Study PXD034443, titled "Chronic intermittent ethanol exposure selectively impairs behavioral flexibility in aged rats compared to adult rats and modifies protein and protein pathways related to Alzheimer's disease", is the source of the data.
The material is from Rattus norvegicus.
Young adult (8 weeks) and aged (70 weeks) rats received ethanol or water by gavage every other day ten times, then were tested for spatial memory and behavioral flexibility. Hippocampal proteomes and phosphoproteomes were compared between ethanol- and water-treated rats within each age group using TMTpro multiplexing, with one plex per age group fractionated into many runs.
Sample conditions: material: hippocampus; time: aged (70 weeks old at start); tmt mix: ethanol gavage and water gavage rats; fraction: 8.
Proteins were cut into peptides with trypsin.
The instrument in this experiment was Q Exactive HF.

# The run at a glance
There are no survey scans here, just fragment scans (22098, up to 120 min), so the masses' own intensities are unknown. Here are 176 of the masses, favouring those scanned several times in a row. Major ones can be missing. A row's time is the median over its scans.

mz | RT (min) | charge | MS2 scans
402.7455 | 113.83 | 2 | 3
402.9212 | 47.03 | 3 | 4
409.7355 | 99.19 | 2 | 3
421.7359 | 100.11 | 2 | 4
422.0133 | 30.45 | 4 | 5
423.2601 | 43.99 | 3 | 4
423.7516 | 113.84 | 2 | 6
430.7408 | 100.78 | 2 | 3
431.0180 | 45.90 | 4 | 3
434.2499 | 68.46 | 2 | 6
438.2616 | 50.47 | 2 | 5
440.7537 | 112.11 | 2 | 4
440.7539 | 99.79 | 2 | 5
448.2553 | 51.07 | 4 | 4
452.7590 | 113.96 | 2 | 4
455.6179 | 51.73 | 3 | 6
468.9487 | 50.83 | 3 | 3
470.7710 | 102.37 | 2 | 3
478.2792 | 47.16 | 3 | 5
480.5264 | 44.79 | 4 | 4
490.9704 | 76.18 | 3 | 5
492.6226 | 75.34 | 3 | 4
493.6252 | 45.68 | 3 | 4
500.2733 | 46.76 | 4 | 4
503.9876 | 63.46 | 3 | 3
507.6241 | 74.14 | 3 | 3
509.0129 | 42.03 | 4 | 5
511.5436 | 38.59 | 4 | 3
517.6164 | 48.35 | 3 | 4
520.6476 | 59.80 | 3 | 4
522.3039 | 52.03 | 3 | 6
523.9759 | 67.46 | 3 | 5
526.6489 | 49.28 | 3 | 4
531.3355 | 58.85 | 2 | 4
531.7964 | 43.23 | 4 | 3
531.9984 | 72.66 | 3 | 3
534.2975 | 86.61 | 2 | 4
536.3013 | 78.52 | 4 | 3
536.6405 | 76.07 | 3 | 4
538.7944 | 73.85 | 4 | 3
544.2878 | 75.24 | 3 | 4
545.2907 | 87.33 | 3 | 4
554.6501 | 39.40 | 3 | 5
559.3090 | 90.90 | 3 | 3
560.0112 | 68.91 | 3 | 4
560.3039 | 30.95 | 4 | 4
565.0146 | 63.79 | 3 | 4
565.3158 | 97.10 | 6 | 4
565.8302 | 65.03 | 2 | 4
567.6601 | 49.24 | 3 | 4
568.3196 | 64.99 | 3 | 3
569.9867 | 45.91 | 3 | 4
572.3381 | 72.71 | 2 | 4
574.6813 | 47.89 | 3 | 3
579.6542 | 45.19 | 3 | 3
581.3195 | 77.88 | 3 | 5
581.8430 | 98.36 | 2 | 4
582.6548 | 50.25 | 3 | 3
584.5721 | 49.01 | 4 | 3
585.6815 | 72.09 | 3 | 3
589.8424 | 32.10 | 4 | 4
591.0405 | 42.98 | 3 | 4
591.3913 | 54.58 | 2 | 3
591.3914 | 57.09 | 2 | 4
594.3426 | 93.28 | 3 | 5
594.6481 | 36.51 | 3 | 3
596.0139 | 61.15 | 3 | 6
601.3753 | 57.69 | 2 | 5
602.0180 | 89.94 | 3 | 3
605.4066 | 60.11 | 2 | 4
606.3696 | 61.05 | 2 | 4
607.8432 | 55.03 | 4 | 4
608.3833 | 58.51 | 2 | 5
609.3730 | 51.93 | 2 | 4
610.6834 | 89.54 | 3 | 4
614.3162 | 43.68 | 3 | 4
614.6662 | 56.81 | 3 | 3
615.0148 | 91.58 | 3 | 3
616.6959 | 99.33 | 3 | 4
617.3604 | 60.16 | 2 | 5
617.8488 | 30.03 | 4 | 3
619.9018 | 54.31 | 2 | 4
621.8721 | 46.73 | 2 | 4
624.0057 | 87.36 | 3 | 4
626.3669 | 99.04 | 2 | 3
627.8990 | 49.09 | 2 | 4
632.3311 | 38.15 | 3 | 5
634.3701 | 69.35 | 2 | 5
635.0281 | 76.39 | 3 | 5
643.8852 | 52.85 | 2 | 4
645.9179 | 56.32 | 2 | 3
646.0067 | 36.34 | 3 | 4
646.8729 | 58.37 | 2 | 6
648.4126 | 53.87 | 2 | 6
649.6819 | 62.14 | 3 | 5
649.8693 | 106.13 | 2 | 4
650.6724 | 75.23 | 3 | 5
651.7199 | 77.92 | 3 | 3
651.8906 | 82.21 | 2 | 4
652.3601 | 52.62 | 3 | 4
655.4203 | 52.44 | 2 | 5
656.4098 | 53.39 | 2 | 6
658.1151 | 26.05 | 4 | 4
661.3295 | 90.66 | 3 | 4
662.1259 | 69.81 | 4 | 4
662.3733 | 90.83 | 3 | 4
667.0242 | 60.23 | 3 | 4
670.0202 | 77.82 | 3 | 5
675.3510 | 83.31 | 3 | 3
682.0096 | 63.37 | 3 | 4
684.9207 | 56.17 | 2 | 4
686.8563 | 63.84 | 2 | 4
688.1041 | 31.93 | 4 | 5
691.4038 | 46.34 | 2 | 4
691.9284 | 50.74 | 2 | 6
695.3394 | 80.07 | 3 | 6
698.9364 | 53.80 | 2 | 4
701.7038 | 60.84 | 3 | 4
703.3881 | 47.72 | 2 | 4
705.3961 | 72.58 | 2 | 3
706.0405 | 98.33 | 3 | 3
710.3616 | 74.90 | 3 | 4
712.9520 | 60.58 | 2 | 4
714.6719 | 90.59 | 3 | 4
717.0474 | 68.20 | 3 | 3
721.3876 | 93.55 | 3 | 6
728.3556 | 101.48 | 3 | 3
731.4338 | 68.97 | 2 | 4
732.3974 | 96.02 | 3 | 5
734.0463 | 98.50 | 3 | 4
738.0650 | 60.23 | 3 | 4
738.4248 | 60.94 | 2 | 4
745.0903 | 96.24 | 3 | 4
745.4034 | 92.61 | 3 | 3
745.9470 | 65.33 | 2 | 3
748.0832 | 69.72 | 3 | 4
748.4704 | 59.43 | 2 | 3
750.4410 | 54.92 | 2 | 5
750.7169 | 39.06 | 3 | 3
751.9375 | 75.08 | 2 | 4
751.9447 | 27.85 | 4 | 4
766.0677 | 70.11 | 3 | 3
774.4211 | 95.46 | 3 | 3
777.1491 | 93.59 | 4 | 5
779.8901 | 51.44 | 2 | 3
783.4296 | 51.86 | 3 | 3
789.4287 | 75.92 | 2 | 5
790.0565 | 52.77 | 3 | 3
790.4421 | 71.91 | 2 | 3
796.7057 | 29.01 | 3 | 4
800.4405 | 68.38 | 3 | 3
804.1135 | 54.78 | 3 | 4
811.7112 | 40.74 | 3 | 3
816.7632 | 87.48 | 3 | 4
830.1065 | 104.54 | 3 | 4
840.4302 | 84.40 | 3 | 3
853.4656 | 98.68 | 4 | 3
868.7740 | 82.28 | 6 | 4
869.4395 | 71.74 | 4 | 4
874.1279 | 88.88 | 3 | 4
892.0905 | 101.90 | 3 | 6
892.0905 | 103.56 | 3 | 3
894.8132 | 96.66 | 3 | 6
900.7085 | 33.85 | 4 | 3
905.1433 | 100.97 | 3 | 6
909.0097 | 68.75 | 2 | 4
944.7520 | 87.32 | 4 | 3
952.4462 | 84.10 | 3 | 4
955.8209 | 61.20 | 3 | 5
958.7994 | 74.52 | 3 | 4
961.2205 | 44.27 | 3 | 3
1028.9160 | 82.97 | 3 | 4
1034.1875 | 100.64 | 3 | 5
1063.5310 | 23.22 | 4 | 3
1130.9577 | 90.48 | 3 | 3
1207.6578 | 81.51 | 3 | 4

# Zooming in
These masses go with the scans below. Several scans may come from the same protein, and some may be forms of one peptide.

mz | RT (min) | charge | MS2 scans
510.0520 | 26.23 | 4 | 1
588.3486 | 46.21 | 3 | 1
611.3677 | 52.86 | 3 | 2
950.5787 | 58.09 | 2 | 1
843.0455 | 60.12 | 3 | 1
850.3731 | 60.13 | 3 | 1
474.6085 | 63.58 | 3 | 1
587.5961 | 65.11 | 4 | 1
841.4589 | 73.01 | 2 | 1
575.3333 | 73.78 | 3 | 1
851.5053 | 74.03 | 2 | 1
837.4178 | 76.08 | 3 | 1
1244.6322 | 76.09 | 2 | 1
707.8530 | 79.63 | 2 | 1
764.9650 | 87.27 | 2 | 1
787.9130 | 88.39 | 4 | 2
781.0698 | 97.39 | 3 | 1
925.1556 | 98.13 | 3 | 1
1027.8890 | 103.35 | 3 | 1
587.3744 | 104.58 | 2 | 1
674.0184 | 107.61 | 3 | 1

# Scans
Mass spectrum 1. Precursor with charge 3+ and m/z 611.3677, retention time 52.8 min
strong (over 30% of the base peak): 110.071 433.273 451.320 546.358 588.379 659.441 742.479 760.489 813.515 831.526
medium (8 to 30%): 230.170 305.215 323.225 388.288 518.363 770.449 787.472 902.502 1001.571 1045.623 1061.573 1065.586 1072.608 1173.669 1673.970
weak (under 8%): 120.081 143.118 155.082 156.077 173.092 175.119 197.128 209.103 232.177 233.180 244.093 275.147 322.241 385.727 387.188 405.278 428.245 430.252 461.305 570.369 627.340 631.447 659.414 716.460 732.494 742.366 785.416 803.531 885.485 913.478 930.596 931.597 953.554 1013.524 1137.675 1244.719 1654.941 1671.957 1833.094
Interpreted peaks:
m/z 451.320: y(1) +K[TMTpro]
m/z 588.379: y(2) +H
m/z 659.414: y(3) +A
m/z 787.472: y(4) +Q
m/z 902.502: y(5) +D
m/z 1001.571: y(6) +V
m/z 1072.608: y(7) +A
m/z 433.273: b(1) +[TMTpro]-Q
m/z 546.358: b(2) +I
m/z 659.441: b(3) +L
m/z 760.489: b(4) +T
m/z 831.526: b(5) +A
m/z 930.596: b(6) +V
m/z 1045.623: b(7) +D
m/z 1244.719: b(9) +QA
m/z 570.369: y(2)-H2O
m/z 770.449: y(4)-NH3
m/z 385.727: y(4)-NH3^2
m/z 742.479: b(4)-H2O
m/z 813.515: b(5)-H2O
m/z 405.278: a(1)
m/z 518.363: a(2)
m/z 631.447: a(3)
m/z 732.494: a(4)
m/z 803.531: a(5)
m/z 155.082: internal TA-H2O
m/z 173.092: internal TA
m/z 209.103: internal AH
m/z 244.093: internal DQ
m/z 387.188: internal TAVD
m/z 110.071: imm(H)
m/z 305.215: cleaved tag
Best candidate: [TMTpro]-QILTAVDQAHK[TMTpro], probability 99%
Source protein: Phosphoinositide 3-kinase regulatory subunit 4 (Pik3r4, P0C0R5)

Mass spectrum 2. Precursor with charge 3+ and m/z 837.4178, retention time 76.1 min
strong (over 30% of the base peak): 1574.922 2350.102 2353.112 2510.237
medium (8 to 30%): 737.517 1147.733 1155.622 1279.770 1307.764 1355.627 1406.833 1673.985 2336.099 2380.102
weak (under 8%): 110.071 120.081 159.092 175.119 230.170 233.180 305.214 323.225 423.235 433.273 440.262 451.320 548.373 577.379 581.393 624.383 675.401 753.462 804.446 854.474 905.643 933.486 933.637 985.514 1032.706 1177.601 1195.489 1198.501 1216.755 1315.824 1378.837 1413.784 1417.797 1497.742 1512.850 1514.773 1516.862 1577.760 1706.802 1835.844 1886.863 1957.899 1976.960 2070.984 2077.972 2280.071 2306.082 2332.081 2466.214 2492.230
Interpreted peaks:
m/z 175.119: y(1) +R
m/z 440.262: y(4) +PPA
m/z 624.383: y(6) +AL
m/z 854.474: y(8) +TE
m/z 985.514: y(9) +M
m/z 1155.622: y(11) +GI
m/z 1577.760: y(15)
m/z 1706.802: y(16) +E
m/z 1835.844: y(17) +E
m/z 2077.972: y(19) +LE
m/z 433.273: b(1) +[TMTpro]-Q
m/z 675.401: b(3) +LE
m/z 804.446: b(4) +E
m/z 933.486: b(5) +E
m/z 1355.627: b(9)
m/z 1886.863: b(14)
m/z 1957.899: b(15) +A
m/z 2070.984: b(16) +L
m/z 423.235: y(4)-NH3
m/z 2510.237: parent
m/z 305.214: cleaved tag
Best candidate: [TMTpro]-QLEEETSPDGIMTEALPPAR, carrying a sodium ion in place of a proton (+21.982 Da) at an undetermined site, probability 90%
Source protein: NADH dehydrogenase [ubiquinone] 1 beta subcomplex subunit 9 (Ndufb9, B5DER0)

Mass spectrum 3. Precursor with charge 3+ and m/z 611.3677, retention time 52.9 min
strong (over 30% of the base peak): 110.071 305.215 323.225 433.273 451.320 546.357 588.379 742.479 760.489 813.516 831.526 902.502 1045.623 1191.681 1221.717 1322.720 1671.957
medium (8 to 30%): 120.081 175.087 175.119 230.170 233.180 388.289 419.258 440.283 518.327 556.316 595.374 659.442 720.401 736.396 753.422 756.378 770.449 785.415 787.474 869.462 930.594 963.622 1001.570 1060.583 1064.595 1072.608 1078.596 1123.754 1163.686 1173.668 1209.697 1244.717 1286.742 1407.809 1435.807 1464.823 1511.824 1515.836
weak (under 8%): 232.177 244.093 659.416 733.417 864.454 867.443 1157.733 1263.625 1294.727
Same precursor as scan 1 and at about the same time. Recurring here: scan 1's b(9), y(1), y(2), y(3), y(4), y(5), y(6) and y(7).
Interpreted peaks:
m/z 451.320: y(1) +K[TMTpro]
m/z 588.379: y(2) +H
m/z 659.416: y(3) +A
m/z 787.474: y(4) +Q
m/z 902.502: y(5) +D
m/z 1001.570: y(6) +V
m/z 1072.608: y(7) +A
m/z 1286.742: y(9) +LT
m/z 433.273: b(1) +[TMTpro]-Q
m/z 546.357: b(2) +I
m/z 659.442: b(3) +L
m/z 760.489: b(4) +T
m/z 831.526: b(5) +A
m/z 930.594: b(6) +V
m/z 1045.623: b(7) +D
m/z 1244.717: b(9) +QA
m/z 770.449: y(4)-NH3
m/z 742.479: b(4)-H2O
m/z 813.516: b(5)-H2O
m/z 244.093: internal DQ
m/z 110.071: imm(H)
m/z 305.215: cleaved tag
Best candidate: [TMTpro]-QILTAVDQAHK[TMTpro], probability 99%
Source protein: Phosphoinositide 3-kinase regulatory subunit 4 (Pik3r4, P0C0R5)

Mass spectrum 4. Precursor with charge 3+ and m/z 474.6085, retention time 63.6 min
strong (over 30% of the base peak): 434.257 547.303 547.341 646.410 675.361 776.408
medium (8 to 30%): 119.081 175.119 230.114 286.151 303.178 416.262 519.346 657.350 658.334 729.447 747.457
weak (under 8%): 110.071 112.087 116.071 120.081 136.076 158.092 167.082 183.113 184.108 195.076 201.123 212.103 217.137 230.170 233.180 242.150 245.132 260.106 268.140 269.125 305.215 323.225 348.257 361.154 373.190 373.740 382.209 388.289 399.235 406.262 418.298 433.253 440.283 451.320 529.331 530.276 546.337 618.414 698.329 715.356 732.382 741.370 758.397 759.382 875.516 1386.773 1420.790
Interpreted peaks:
m/z 175.119: y(1) +R
m/z 303.178: y(2) +Q
m/z 416.262: y(3) +I
m/z 547.303: y(4) +M
m/z 675.361: y(5) +Q
m/z 776.408: y(6) +T
m/z 434.257: b(1) +[TMTpro]-E
m/z 547.341: b(2) +L
m/z 646.410: b(3) +V
m/z 747.457: b(4) +T
m/z 875.516: b(5) +Q
m/z 158.092: y(1)-NH3
m/z 286.151: y(2)-NH3
m/z 399.235: y(3)-NH3
m/z 530.276: y(4)-NH3
m/z 658.334: y(5)-NH3
m/z 758.397: y(6)-H2O
m/z 759.382: y(6)-NH3
m/z 529.331: b(2)-H2O
m/z 729.447: b(4)-H2O
m/z 406.262: a(1)
m/z 519.346: a(2)
m/z 618.414: a(3)
m/z 183.113: internal VT-H2O
m/z 201.123: internal VT
m/z 212.103: internal TQ-H2O
m/z 217.137: internal MI-CO
m/z 230.114: internal TQ
m/z 242.150: internal IQ
m/z 245.132: internal MI
m/z 260.106: internal QM
m/z 361.154: internal TQM
m/z 373.190: internal QMI
m/z 112.087: imm(R-NH3)
m/z 305.215: cleaved tag
Best candidate: [TMTpro]-ELVTQMIQR, probability 99%
Source protein: Phosphoinositide 3-kinase regulatory subunit 4 (Pik3r4, P0C0R5)

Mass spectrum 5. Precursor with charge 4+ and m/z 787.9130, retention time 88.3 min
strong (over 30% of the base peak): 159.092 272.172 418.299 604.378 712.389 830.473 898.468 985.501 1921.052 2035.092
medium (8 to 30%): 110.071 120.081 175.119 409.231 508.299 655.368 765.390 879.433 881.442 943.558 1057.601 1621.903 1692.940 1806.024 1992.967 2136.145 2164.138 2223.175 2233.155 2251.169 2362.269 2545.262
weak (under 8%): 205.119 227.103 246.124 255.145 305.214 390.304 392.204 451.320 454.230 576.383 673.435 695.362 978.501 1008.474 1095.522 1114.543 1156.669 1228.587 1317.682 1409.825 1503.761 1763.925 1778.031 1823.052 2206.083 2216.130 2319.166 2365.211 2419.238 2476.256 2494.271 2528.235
Interpreted peaks:
m/z 175.119: y(1) +R
m/z 272.172: y(2) +P
m/z 409.231: y(3) +H
m/z 205.119: y(3)^2
m/z 508.299: y(4) +V
m/z 655.368: y(5) +F
m/z 712.389: y(6) +G
m/z 898.468: y(7) +W
m/z 985.501: y(8) +S
m/z 1114.543: y(9) +E
m/z 1228.587: y(10) +N
m/z 1992.967: y(17)
m/z 2206.083: y(19) +NV
m/z 2319.166: y(20) +I
m/z 2545.262: y(22) +PE
m/z 418.299: b(1) +[TMTpro]-I
m/z 604.378: b(2) +W
m/z 830.473: b(4) +PE
m/z 943.558: b(5) +I
m/z 1057.601: b(6) +N
m/z 1156.669: b(7) +V
m/z 1409.825: b(9) +PR
m/z 1621.903: b(11) +PD
m/z 1692.940: b(12) +A
m/z 1806.024: b(13) +L
m/z 1921.052: b(14) +D
m/z 2035.092: b(15) +N
m/z 2164.138: b(16) +E
m/z 2251.169: b(17) +S
m/z 2494.271: b(19) +WG
m/z 255.145: y(2)-NH3
m/z 392.204: y(3)-NH3
m/z 695.362: y(6)-NH3
m/z 881.442: y(7)-NH3
m/z 2528.235: y(22)-NH3
m/z 2233.155: b(17)-H2O
m/z 2419.238: b(18)-H2O
m/z 2476.256: b(19)-H2O
m/z 390.304: a(1)
m/z 576.383: a(2)
m/z 673.435: a(3)
m/z 1778.031: a(13)
m/z 2136.145: a(16)
m/z 2223.175: a(17)
m/z 227.103: internal PE
m/z 454.230: internal PEIN
m/z 110.071: imm(H)
m/z 120.081: imm(F)
m/z 159.092: imm(W)
m/z 305.214: cleaved tag
Best candidate: [TMTpro]-IWPEINVPRPDALDNESWGFVHPR, probability 99%
Source protein: Fam134c protein (Retreg3, B2GV94)

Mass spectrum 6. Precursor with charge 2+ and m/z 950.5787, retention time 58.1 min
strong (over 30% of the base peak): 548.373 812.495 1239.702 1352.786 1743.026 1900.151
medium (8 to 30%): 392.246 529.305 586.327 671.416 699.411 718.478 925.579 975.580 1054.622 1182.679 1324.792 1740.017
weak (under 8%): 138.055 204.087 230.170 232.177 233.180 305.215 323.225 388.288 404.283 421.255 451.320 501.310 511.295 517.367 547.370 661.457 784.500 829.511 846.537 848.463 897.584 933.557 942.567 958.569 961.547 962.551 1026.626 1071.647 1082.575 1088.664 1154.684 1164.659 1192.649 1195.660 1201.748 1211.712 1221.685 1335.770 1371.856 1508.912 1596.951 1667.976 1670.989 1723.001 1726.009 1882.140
Interpreted peaks:
m/z 451.320: y(1) +K[TMTpro]
m/z 548.373: y(2) +P
m/z 661.457: y(3) +I
m/z 718.478: y(4) +G
m/z 846.537: y(5) +Q
m/z 975.580: y(6) +E
m/z 1088.664: y(7) +I
m/z 1201.748: y(8) +L
m/z 1371.856: y(10) +GL
m/z 1508.912: y(11) +H
m/z 392.246: b(1) +[TMTpro]-S
m/z 529.305: b(2) +H
m/z 586.327: b(3) +G
m/z 699.411: b(4) +L
m/z 812.495: b(5) +L
m/z 925.579: b(6) +I
m/z 1054.622: b(7) +E
m/z 1182.679: b(8) +Q
m/z 1239.702: b(9) +G
m/z 1352.786: b(10) +I
m/z 829.511: y(5)-NH3
m/z 511.295: b(2)-H2O
m/z 1164.659: b(8)-H2O
m/z 1221.685: b(9)-H2O
m/z 1335.770: b(10)-NH3
m/z 501.310: a(2)
m/z 671.416: a(4)
m/z 784.500: a(5)
m/z 897.584: a(6)
m/z 1026.626: a(7)
m/z 1154.684: a(8)
m/z 1211.712: a(9)
m/z 1324.792: a(10)
m/z 1900.151: parent
m/z 421.255: internal HGLL
m/z 305.215: cleaved tag
Best candidate: [TMTpro]-SHGLLIEQGIPK[TMTpro], probability 99%
Source protein: 5'-nucleotidase (Nt5c3a, A6K120)

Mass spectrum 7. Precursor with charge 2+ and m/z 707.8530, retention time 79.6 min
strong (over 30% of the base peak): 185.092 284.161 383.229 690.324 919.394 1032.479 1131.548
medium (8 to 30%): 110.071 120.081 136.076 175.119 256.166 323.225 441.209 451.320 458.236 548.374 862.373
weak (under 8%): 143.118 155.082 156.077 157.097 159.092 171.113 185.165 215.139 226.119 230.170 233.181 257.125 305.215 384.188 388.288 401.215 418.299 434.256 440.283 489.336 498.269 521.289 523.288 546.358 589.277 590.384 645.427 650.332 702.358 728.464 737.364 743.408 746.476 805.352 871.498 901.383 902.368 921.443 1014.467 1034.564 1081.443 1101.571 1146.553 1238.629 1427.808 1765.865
Interpreted peaks:
m/z 175.119: y(1) +R
m/z 401.215: y(3) +PE
m/z 458.236: y(4) +G
m/z 589.277: y(5) +M
m/z 690.324: y(6) +T
m/z 805.352: y(7) +D
m/z 862.373: y(8) +G
m/z 919.394: y(9) +G
m/z 1032.479: y(10) +L
m/z 1131.548: y(11) +V
m/z 185.092: b(2) +[Acetyl]-AA
m/z 284.161: b(3) +V
m/z 383.229: b(4) +V
m/z 384.188: y(3)-NH3
m/z 441.209: y(4)-NH3
m/z 901.383: y(9)-H2O
m/z 902.368: y(9)-NH3
m/z 1014.467: y(10)-H2O
m/z 157.097: a(2)
m/z 256.166: a(3)
m/z 143.118: internal AV-CO
m/z 155.082: internal GP
m/z 171.113: internal AV
Best candidate: [Acetyl]-AAVVLGGDTMGPER, probability 99%
Source protein: Male-enhanced antigen 1 (Mea1, Q5FVH7)

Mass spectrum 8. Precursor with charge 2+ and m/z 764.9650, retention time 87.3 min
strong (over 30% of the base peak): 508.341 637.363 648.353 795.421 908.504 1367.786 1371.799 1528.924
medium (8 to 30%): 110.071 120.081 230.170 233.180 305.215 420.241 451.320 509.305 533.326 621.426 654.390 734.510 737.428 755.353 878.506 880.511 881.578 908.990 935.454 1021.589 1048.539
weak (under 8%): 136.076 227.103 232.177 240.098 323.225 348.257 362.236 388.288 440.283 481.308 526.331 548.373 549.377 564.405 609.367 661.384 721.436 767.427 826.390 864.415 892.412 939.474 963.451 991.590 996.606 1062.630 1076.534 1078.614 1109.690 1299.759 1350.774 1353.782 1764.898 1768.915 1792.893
Interpreted peaks:
m/z 451.320: y(1) +K[TMTpro]
m/z 508.341: y(2) +G
m/z 621.426: y(3) +I
m/z 734.510: y(4) +L
m/z 881.578: y(5) +F
m/z 996.606: y(6) +D
m/z 1109.690: y(7) +I
m/z 420.241: b(1) +[TMTpro]-D
m/z 533.326: b(2) +I
m/z 648.353: b(3) +D
m/z 795.421: b(4) +F
m/z 908.504: b(5) +L
m/z 1021.589: b(6) +I
m/z 1078.614: b(7) +G
m/z 767.427: a(4)
m/z 880.511: a(5)
m/z 1528.924: parent
m/z 120.081: imm(F)
m/z 305.215: cleaved tag
Best candidate: [TMTpro]-DIDFLIGK[TMTpro], probability 99%
Source protein: RING-type E3 ubiquitin transferase (Trim36, F1LY63)

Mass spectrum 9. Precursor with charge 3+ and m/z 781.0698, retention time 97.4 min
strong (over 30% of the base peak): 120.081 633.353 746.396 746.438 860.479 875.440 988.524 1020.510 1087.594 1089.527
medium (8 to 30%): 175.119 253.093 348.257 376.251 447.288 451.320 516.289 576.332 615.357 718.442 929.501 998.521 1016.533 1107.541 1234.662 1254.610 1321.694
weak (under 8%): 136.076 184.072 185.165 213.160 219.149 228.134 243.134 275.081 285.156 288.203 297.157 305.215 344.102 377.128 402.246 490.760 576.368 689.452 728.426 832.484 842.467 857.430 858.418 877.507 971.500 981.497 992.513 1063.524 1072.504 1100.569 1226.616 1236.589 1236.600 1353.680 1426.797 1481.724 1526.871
Interpreted peaks:
m/z 175.119: y(1) +R
m/z 288.203: y(2) +I
m/z 402.246: y(3) +N
m/z 516.289: y(4) +N
m/z 615.357: y(5) +V
m/z 746.396: y(6) +M
m/z 875.440: y(7) +E
m/z 988.524: y(8) +L
m/z 1087.594: y(9) +V
m/z 1234.662: y(10) +F
m/z 1321.694: y(11) +S
m/z 1481.724: y(12) +C[Carbamidomethyl]
m/z 376.251: b(1) +[TMTpro]-A
m/z 447.288: b(2) +A
m/z 576.332: b(3) +E
m/z 633.353: b(4) +G
m/z 746.438: b(5) +L
m/z 860.479: b(6) +N
m/z 1020.510: b(7) +C[Carbamidomethyl]
m/z 1107.541: b(8) +S
m/z 1254.610: b(9) +F
m/z 1353.680: b(10) +V
m/z 857.430: y(7)-H2O
m/z 858.418: y(7)-NH3
m/z 971.500: y(8)-NH3
m/z 728.426: b(5)-H2O
m/z 842.467: b(6)-H2O
m/z 1089.527: b(8)-H2O
m/z 1236.600: b(9)-H2O
m/z 348.257: a(1)
m/z 718.442: a(5)
m/z 832.484: a(6)
m/z 992.513: a(7)
m/z 1226.616: a(9)
m/z 185.165: internal VL-CO
m/z 213.160: internal VL
m/z 228.134: internal LN
m/z 243.134: internal LE
m/z 275.081: internal NC[Carbamidomethyl]
m/z 285.156: internal GLN
m/z 120.081: imm(F)
m/z 305.215: cleaved tag
Best candidate: [TMTpro]-AAEGLNC[Carbamidomethyl]SFVLEMVNNIR, probability 99%
Source protein: Diacylglycerol kinase (Dgkd, A0ABK0M875)

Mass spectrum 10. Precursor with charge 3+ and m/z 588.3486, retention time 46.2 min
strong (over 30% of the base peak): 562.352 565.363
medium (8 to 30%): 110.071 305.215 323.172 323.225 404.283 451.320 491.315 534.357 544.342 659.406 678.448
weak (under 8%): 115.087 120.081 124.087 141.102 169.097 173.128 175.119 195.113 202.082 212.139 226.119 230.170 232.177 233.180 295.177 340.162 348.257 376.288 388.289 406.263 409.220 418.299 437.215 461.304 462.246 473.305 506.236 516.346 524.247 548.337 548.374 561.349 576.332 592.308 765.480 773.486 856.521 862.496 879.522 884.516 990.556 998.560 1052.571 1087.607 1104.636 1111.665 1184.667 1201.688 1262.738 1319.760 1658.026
Interpreted peaks:
m/z 451.320: y(1) +K[TMTpro]
m/z 565.363: y(2) +N
m/z 678.448: y(3) +L
m/z 765.480: y(4) +S
m/z 879.522: y(5) +N
m/z 1104.636: y(7) +PQ
m/z 1201.688: y(8) +P
m/z 404.283: b(1) +[TMTpro]-V
m/z 491.315: b(2) +S
m/z 562.352: b(3) +A
m/z 659.406: b(4) +P
m/z 884.516: b(6) +PQ
m/z 998.560: b(7) +N
m/z 548.337: y(2)-NH3
m/z 862.496: y(5)-NH3
m/z 990.556: y(6)-NH3
m/z 1087.607: y(7)-NH3
m/z 1184.667: y(8)-NH3
m/z 473.305: b(2)-H2O
m/z 544.342: b(3)-H2O
m/z 376.288: a(1)
m/z 534.357: a(3)
m/z 856.521: a(6)
m/z 141.102: internal AP-CO
m/z 169.097: internal AP
m/z 195.113: internal PP
m/z 202.082: internal NS
m/z 226.119: internal PQ
m/z 323.172: internal PPQ
m/z 340.162: internal PQN
m/z 437.215: internal PPQN
m/z 524.247: internal PPQNS
m/z 305.215: cleaved tag
Best candidate: [TMTpro]-VSAPPQNSLNK[TMTpro], probability 99%
Source protein: Zinc finger FYVE-type containing 19 (Zfyve19, A0A8I6GL48)

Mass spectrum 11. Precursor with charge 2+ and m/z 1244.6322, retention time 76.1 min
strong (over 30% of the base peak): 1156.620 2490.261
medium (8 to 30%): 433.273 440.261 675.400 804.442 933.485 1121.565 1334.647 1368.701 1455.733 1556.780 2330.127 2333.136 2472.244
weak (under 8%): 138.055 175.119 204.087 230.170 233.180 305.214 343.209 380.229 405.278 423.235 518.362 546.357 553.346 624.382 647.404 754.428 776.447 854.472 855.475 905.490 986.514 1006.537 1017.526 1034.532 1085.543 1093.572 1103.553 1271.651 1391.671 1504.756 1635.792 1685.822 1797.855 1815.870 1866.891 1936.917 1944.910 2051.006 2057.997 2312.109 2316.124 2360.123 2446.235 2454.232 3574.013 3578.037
Against scan 2, the neutral mass is about 21.98 Da lighter. The peaks in common include scan 2's b(1), b(3), b(4), b(5), y(1), y(4), y(6) and y(8).
Interpreted peaks:
m/z 175.119: y(1) +R
m/z 343.209: y(3) +PA
m/z 440.261: y(4) +P
m/z 553.346: y(5) +L
m/z 624.382: y(6) +A
m/z 854.472: y(8) +TE
m/z 433.273: b(1) +[TMTpro]-Q
m/z 546.357: b(2) +L
m/z 675.400: b(3) +E
m/z 804.442: b(4) +E
m/z 933.485: b(5) +E
m/z 1034.532: b(6) +T
m/z 1121.565: b(7) +S
m/z 423.235: y(4)-NH3
m/z 1103.553: b(7)-H2O
m/z 405.278: a(1)
m/z 518.362: a(2)
m/z 647.404: a(3)
m/z 776.447: a(4)
m/z 905.490: a(5)
m/z 1006.537: a(6)
m/z 1093.572: a(7)
m/z 305.214: cleaved tag
Best candidate: [TMTpro]-QLEEETSPDGIMTEALPPAR, probability 99%
Source protein: NADH dehydrogenase [ubiquinone] 1 beta subcomplex subunit 9 (Ndufb9, B5DER0)

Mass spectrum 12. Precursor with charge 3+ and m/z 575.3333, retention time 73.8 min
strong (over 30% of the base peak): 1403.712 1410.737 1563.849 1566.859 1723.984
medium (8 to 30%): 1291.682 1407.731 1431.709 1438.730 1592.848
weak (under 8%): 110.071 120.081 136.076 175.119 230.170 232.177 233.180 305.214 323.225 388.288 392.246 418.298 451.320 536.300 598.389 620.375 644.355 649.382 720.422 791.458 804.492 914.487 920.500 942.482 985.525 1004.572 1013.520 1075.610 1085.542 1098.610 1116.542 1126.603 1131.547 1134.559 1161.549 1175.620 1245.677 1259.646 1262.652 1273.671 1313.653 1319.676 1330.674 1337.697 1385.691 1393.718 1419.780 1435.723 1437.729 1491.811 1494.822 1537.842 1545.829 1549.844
Interpreted peaks:
m/z 451.320: y(1) +K[TMTpro]
m/z 598.389: y(2) +F
m/z 1004.572: y(6)
m/z 1075.610: y(7) +A
m/z 392.246: b(1) +[TMTpro]-S
m/z 536.300: b(3) +GS
m/z 649.382: b(4) +L
m/z 720.422: b(5) +A
m/z 791.458: b(6) +A
m/z 942.482: b(7) +E[Cation:Na]
m/z 1013.520: b(8) +A
m/z 1126.603: b(9) +I
m/z 1273.671: b(10) +F
m/z 914.487: a(7)
m/z 985.525: a(8)
m/z 1098.610: a(9)
m/z 1245.677: a(10)
m/z 1723.984: parent
m/z 120.081: imm(F)
m/z 305.214: cleaved tag
Best candidate: [TMTpro]-SGSLAAEAIFK[TMTpro] with a sodium ion in place of a proton (+21.982 Da) (unlocalised), probability 40%
Source protein: Electron transfer flavoprotein-ubiquinone oxidoreductase, mitochondrial (Etfdh, Q6UPE1), if the peptide is right

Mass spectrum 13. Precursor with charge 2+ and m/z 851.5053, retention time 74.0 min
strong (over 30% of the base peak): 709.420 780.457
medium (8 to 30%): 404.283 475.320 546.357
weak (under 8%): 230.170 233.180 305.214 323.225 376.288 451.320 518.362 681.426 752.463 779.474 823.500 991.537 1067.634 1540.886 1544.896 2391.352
Interpreted peaks:
m/z 451.320: y(1) +K[TMTpro]
m/z 991.537: b(8)
m/z 305.214: cleaved tag
Best candidate: [TMTpro]-SGSLAAEAIFK[TMTpro], probability 60%
Source protein: Electron transfer flavoprotein-ubiquinone oxidoreductase, mitochondrial (Etfdh, Q6UPE1), if the peptide is right

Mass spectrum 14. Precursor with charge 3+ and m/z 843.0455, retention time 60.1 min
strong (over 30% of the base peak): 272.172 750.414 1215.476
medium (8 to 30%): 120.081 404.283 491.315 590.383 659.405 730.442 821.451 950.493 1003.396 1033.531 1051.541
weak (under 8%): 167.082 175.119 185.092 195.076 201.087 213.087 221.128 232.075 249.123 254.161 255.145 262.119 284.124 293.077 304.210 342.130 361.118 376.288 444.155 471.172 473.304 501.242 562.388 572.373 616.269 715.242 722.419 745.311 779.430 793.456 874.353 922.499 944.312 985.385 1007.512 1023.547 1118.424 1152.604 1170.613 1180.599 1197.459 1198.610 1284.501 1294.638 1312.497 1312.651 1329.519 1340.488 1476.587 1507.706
Interpreted peaks:
m/z 175.119: y(1) +R
m/z 272.172: y(2) +P
m/z 501.242: y(4) +ND
m/z 616.269: y(5) +D
m/z 745.311: y(6) +E
m/z 874.353: y(7) +E
m/z 1003.396: y(8) +E
m/z 1118.424: y(9) +D
m/z 1215.476: y(10) +P
m/z 1329.519: y(11) +N
m/z 1476.587: y(12) +F
m/z 404.283: b(1) +[TMTpro]-V
m/z 491.315: b(2) +S
m/z 590.383: b(3) +V
m/z 750.414: b(4) +C[Carbamidomethyl]
m/z 821.451: b(5) +A
m/z 950.493: b(6) +E
m/z 1051.541: b(7) +T
m/z 1198.610: b(8) +F
m/z 1312.651: b(9) +N
m/z 254.161: y(2)-H2O
m/z 255.145: y(2)-NH3
m/z 985.385: y(8)-H2O
m/z 1197.459: y(10)-H2O
m/z 1312.497: y(11)-NH3
m/z 473.304: b(2)-H2O
m/z 572.373: b(3)-H2O
m/z 1033.531: b(7)-H2O
m/z 1180.599: b(8)-H2O
m/z 1294.638: b(9)-H2O
m/z 1507.706: b(11)-NH3
m/z 376.288: a(1)
m/z 562.388: a(3)
m/z 722.419: a(4)
m/z 793.456: a(5)
m/z 922.499: a(6)
m/z 1023.547: a(7)
m/z 1170.613: a(8)
m/z 185.092: internal PD-CO
m/z 201.087: internal AE
m/z 213.087: internal PD
m/z 221.128: internal TF-CO
m/z 232.075: internal C[Carbamidomethyl]A
m/z 249.123: internal TF
m/z 262.119: internal FN
m/z 342.130: internal PDE
m/z 361.118: internal C[Carbamidomethyl]AE
m/z 471.172: internal PDEE
m/z 715.242: internal PDEEED
m/z 120.081: imm(F)
Best candidate: [TMTpro]-VSVC[Carbamidomethyl]AETFNPDEEEDNDPR, probability 99%
Source protein: cAMP-dependent protein kinase type II-alpha regulatory subunit (Prkar2a, P12368)

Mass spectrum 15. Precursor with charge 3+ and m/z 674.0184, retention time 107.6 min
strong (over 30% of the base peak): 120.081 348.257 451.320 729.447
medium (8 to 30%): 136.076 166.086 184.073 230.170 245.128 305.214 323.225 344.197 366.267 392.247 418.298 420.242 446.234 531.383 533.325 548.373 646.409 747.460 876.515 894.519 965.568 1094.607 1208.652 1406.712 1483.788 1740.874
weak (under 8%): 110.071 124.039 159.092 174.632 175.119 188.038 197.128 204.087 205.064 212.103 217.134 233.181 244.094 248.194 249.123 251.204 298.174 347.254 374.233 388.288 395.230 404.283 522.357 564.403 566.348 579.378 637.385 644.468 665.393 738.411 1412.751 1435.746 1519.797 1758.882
Interpreted peaks:
m/z 166.086: y(1) +F
m/z 420.242: b(1) +[TMTpro]-D
m/z 533.325: b(2) +I
m/z 646.409: b(3) +L
m/z 747.460: b(4) +T
m/z 894.519: b(5) +F
m/z 965.568: b(6) +A
m/z 1094.607: b(7) +E
m/z 1208.652: b(8) +N
m/z 249.123: y(2)-CH4SO
m/z 729.447: b(4)-H2O
m/z 876.515: b(5)-H2O
m/z 1435.746: b(10)-NH3
m/z 392.247: a(1)
m/z 344.197: internal PFV
m/z 120.081: imm(F)
m/z 305.214: cleaved tag
Best candidate: [TMTpro]-DILTFAENPFVVGM[Oxidation]F, probability 95%
Source protein: non-specific serine/threonine protein kinase (Mast3, A0A8I6A5R8)

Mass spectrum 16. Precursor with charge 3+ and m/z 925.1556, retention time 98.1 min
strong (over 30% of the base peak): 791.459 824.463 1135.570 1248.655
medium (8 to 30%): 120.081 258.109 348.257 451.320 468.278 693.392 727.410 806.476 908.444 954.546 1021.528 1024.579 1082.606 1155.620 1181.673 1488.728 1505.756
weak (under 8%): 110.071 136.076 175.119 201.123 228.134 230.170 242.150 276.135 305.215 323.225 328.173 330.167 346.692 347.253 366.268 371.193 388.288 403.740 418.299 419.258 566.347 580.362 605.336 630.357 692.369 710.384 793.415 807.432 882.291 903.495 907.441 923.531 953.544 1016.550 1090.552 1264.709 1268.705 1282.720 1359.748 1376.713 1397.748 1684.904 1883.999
Interpreted peaks:
m/z 175.119: y(1) +R
m/z 630.357: y(6)
m/z 727.410: y(7) +P
m/z 824.463: y(8) +P
m/z 923.531: y(9) +V
m/z 1024.579: y(10) +T
m/z 1155.620: y(11) +M
m/z 1268.705: y(12) +I
m/z 1397.748: y(13) +E
m/z 419.258: b(1) +[TMTpro]-N
m/z 605.336: b(2) +W
m/z 692.369: b(3) +S
m/z 793.415: b(4) +T
m/z 908.444: b(5) +D
m/z 1021.528: b(6) +L
m/z 1135.570: b(7) +N
m/z 1248.655: b(8) +I
m/z 1376.713: b(9) +Q
m/z 1505.756: b(10) +E
m/z 710.384: y(7)-NH3
m/z 807.432: y(8)-NH3
m/z 1488.728: b(10)-NH3
m/z 201.123: internal TV
m/z 228.134: internal LN
m/z 242.150: internal IQ
m/z 258.109: internal QE
m/z 330.167: internal TDL
m/z 371.193: internal IQE
m/z 305.215: cleaved tag
Best candidate: [TMTpro]-NWSTDLNIQEIMTVPPPSITGR, probability 99%
Source protein: TraB domain containing (Trabd, A0ABK0M1Y9)
Likely also present: [TMTpro]-YPQLFQVTLDIEVQPQDK[TMTpro]/3 at m/z 923.85, with y(1) 451.320, y(2) 566.347, b(3) 693.392, y(4) 791.459, b(4) 806.476, b(5) 953.544

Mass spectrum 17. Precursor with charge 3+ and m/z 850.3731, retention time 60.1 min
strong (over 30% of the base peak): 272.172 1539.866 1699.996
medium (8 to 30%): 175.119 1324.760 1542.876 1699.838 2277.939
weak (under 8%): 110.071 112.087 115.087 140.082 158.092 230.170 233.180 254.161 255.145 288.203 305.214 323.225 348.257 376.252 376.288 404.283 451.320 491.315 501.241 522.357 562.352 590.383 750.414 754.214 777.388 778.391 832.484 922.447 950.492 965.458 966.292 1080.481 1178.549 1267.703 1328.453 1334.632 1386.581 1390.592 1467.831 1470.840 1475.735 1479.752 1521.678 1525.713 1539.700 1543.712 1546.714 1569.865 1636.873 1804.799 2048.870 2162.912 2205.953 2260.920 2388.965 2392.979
Against scan 14, this peptide measures about 21.98 Da heavier. The peaks in common include scan 14's b(1), b(2), b(3), b(4), b(6), y(1), y(2) and y(4).
Interpreted peaks:
m/z 175.119: y(1) +R
m/z 272.172: y(2) +P
m/z 501.241: y(4) +ND
m/z 404.283: b(1) +[TMTpro]-V
m/z 491.315: b(2) +S
m/z 590.383: b(3) +V
m/z 750.414: b(4) +C[Carbamidomethyl]
m/z 950.492: b(6) +AE
m/z 1546.714: b(11)
m/z 1804.799: b(13) +EE
m/z 2048.870: b(15) +ED
m/z 2162.912: b(16) +N
m/z 2277.939: b(17) +D
m/z 158.092: y(1)-NH3
m/z 254.161: y(2)-H2O
m/z 255.145: y(2)-NH3
m/z 2260.920: b(17)-NH3
m/z 376.288: a(1)
m/z 112.087: imm(R-NH3)
m/z 305.214: cleaved tag
Best candidate: [TMTpro]-VSVC[Carbamidomethyl]AETFNPDEEEDNDPR with a sodium ion in place of a proton (+21.982 Da); the site is not settled, probability 90%
Source protein: cAMP-dependent protein kinase type II-alpha regulatory subunit (Prkar2a, P12368)

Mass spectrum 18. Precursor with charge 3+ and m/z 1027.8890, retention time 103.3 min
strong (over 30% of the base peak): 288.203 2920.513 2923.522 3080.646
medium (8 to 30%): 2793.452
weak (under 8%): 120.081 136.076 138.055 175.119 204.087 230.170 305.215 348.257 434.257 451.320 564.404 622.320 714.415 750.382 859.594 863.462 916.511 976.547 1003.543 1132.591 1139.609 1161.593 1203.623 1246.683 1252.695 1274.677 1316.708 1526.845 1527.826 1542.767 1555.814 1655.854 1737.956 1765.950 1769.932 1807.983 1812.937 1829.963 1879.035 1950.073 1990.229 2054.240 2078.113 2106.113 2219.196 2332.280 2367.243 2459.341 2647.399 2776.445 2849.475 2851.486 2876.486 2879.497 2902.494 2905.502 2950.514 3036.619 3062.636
Interpreted peaks: -
Best candidate: unassigned

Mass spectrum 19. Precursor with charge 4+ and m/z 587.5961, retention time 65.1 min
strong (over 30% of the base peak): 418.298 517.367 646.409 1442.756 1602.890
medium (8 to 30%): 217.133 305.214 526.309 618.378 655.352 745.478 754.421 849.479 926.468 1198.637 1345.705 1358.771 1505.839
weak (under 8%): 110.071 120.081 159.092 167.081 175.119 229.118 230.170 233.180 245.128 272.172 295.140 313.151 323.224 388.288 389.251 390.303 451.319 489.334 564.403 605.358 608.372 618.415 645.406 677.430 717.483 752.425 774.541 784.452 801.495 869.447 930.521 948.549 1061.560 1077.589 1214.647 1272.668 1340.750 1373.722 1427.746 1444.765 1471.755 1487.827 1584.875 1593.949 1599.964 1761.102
Interpreted peaks:
m/z 175.119: y(1) +R
m/z 389.251: y(3) +TI
m/z 526.309: y(4) +H
m/z 655.352: y(5) +E
m/z 754.421: y(6) +V
m/z 869.447: y(7) +D
m/z 926.468: y(8) +G
m/z 1358.771: y(9) +K[TMTpro]
m/z 1505.839: y(10) +F
m/z 1602.890: y(11) +P
m/z 418.298: b(1) +[TMTpro]-I
m/z 517.367: b(2) +V
m/z 646.409: b(3) +E
m/z 745.478: b(4) +V
m/z 1593.949: b(9)
m/z 1340.750: y(9)-H2O
m/z 1487.827: y(10)-H2O
m/z 1584.875: y(11)-H2O
m/z 390.303: a(1)
m/z 618.415: a(3)
m/z 717.483: a(4)
m/z 217.133: internal PF-CO
m/z 229.118: internal VE
m/z 245.128: internal PF
m/z 605.358: internal K[TMTpro]GD
m/z 677.430: internal PFK[TMTpro]
m/z 752.425: internal FK[TMTpro]GD
m/z 849.479: internal PFK[TMTpro]GD
m/z 948.549: internal PFK[TMTpro]GDV
m/z 110.071: imm(H)
m/z 120.081: imm(F)
m/z 305.214: cleaved tag
Best candidate: [TMTpro]-IVEVPFK[TMTpro]GDVEHTIR, probability 99%
Source protein: GMP reductase (Gmpr2, A0A0G2JX25)

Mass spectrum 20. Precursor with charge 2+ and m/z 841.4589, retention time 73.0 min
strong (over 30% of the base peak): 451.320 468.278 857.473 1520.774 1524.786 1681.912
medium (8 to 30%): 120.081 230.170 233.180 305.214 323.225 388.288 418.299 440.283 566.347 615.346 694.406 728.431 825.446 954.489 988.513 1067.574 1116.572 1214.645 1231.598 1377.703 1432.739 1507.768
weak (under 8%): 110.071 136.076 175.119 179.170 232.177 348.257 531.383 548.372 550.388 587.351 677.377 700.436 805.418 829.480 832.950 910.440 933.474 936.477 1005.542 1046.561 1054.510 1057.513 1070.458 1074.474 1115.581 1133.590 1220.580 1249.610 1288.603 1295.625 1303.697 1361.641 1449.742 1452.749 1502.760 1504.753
Interpreted peaks:
m/z 451.320: y(1) +K[TMTpro]
m/z 566.347: y(2) +D
m/z 694.406: y(3) +Q
m/z 825.446: y(4) +M
m/z 954.489: y(5) +E
m/z 1067.574: y(6) +L
m/z 1214.645: y(7) +F
m/z 468.278: b(1) +[TMTpro]-Y
m/z 615.346: b(2) +F
m/z 728.431: b(3) +L
m/z 857.473: b(4) +E
m/z 988.513: b(5) +M
m/z 1116.572: b(6) +Q
m/z 1231.598: b(7) +D
m/z 677.377: y(3)-NH3
m/z 936.477: y(5)-H2O
m/z 440.283: a(1)
m/z 587.351: a(2)
m/z 700.436: a(3)
m/z 829.480: a(4)
m/z 832.950: parent-NH3^2
m/z 1681.912: parent
m/z 120.081: imm(F)
m/z 136.076: imm(Y)
m/z 305.214: cleaved tag
Best candidate: [TMTpro]-YFLEMQDK[TMTpro], probability 99%
Source protein: non-specific serine/threonine protein kinase (Mast3, A0A8I6A5R8)

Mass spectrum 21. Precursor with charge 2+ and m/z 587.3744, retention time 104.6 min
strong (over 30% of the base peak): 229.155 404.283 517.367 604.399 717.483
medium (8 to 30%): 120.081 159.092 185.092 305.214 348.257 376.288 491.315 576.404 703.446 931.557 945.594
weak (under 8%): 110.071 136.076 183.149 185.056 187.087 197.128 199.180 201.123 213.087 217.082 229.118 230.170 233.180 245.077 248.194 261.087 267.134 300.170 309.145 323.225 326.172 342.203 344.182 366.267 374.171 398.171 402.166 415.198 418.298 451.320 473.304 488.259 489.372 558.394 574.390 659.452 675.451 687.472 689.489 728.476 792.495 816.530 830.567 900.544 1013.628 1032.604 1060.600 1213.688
Interpreted peaks:
m/z 229.155: y(2) +PL
m/z 344.182: y(3) +D
m/z 404.283: b(1) +[TMTpro]-V
m/z 491.315: b(2) +S
m/z 604.399: b(3) +I
m/z 717.483: b(4) +I
m/z 830.567: b(5) +L
m/z 945.594: b(6) +D
m/z 326.172: y(3)-H2O
m/z 473.304: b(2)-H2O
m/z 376.288: a(1)
m/z 576.404: a(3)
m/z 689.489: a(4)
m/z 185.092: internal DP-CO
m/z 201.123: internal SI
m/z 213.087: internal DP
m/z 229.118: internal LD
m/z 342.203: internal ILD
m/z 305.214: cleaved tag
Best candidate: [TMTpro]-VSIILDPL, probability 98%
Source protein: NADH-ubiquinone oxidoreductase chain 4 (Mt-nd4, P05508)

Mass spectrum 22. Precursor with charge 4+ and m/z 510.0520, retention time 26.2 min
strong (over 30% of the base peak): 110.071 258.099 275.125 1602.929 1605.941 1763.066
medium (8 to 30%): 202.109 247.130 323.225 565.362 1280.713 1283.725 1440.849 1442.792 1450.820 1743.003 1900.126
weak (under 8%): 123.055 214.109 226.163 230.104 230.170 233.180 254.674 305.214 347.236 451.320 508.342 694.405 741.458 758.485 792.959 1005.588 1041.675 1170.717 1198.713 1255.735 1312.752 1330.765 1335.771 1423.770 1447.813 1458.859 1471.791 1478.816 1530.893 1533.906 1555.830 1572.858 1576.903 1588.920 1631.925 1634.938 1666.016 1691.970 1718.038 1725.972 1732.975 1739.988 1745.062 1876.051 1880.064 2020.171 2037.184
Interpreted peaks:
m/z 451.320: y(1) +K[TMTpro]
m/z 226.163: y(1)^2
m/z 508.342: y(2) +G
m/z 254.674: y(2)^2
m/z 565.362: y(3) +G
m/z 694.405: y(4) +E
m/z 1005.588: y(7) +PTL
m/z 1458.859: y(11)
m/z 1440.849: y(11)-H2O
m/z 2037.184: parent
m/z 110.071: imm(H)
m/z 305.214: cleaved tag
Best candidate: [TMTpro]-HHPSIRPTLEGGK[TMTpro], probability 99%
Source protein: Electron transfer flavoprotein-ubiquinone oxidoreductase, mitochondrial (Etfdh, Q6UPE1)

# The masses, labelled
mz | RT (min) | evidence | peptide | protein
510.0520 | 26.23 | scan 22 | [TMTpro]-HHPSIRPTLEGGK[TMTpro] | Etfdh
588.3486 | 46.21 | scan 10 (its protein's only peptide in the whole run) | [TMTpro]-VSAPPQNSLNK[TMTpro] | Zfyve19 (rests on one peptide)
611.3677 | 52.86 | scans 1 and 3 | [TMTpro]-QILTAVDQAHK[TMTpro] | Pik3r4
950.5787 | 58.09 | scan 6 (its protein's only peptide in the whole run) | [TMTpro]-SHGLLIEQGIPK[TMTpro] | Nt5c3a (rests on one peptide)
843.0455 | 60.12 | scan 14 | [TMTpro]-VSVC[Carbamidomethyl]AETFNPDEEEDNDPR | Prkar2a
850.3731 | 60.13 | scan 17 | [TMTpro]-VSVC[Carbamidomethyl]AETFNPDEEEDNDPR and a sodium ion in place of a proton (+21.982 Da), position not fixed by the fragments | Prkar2a
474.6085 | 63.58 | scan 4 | [TMTpro]-ELVTQMIQR | Pik3r4
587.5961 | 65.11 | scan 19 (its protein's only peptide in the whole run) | [TMTpro]-IVEVPFK[TMTpro]GDVEHTIR | Gmpr2 (rests on one peptide)
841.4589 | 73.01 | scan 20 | [TMTpro]-YFLEMQDK[TMTpro] | Mast3
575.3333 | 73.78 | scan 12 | [TMTpro]-SGSLAAEAIFK[TMTpro], carrying a sodium ion in place of a proton (+21.982 Da) at an undetermined site (only a guess) | Etfdh, if the peptide is right
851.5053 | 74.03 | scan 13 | [TMTpro]-SGSLAAEAIFK[TMTpro] (uncertain) | Etfdh, if the peptide is right
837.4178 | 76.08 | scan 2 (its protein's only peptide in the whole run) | [TMTpro]-QLEEETSPDGIMTEALPPAR with a sodium ion in place of a proton (+21.982 Da); the site is not settled | Ndufb9 (rests on one peptide)
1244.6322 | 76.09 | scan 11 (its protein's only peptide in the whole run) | [TMTpro]-QLEEETSPDGIMTEALPPAR | Ndufb9 (rests on one peptide)
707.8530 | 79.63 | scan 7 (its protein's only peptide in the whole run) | [Acetyl]-AAVVLGGDTMGPER | Mea1 (rests on one peptide)
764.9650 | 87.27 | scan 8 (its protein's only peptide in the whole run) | [TMTpro]-DIDFLIGK[TMTpro] | Trim36 (rests on one peptide)
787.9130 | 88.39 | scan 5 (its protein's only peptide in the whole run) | [TMTpro]-IWPEINVPRPDALDNESWGFVHPR | Retreg3 (rests on one peptide)
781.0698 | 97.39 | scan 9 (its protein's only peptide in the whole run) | [TMTpro]-AAEGLNC[Carbamidomethyl]SFVLEMVNNIR | Dgkd (rests on one peptide)
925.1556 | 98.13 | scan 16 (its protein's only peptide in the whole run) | [TMTpro]-NWSTDLNIQEIMTVPPPSITGR | Trabd (rests on one peptide)
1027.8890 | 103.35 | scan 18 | no label | -
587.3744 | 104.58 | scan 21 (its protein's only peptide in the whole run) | [TMTpro]-VSIILDPL | Mt-nd4 (rests on one peptide)
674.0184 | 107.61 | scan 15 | [TMTpro]-DILTFAENPFVVGM[Oxidation]F | Mast3

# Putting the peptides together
- Scans 1, 3 and 4: 2 peptides of Phosphoinositide 3-kinase regulatory subunit 4 (Pik3r4, P0C0R5). These scans cover residues 131-141 and 288-296 of its 1358 residues.
- Scans 15 and 20: 2 peptides of non-specific serine/threonine protein kinase (Mast3, A0A8I6A5R8). These scans cover residues 269-276 and 448-462 of its 1330 residues.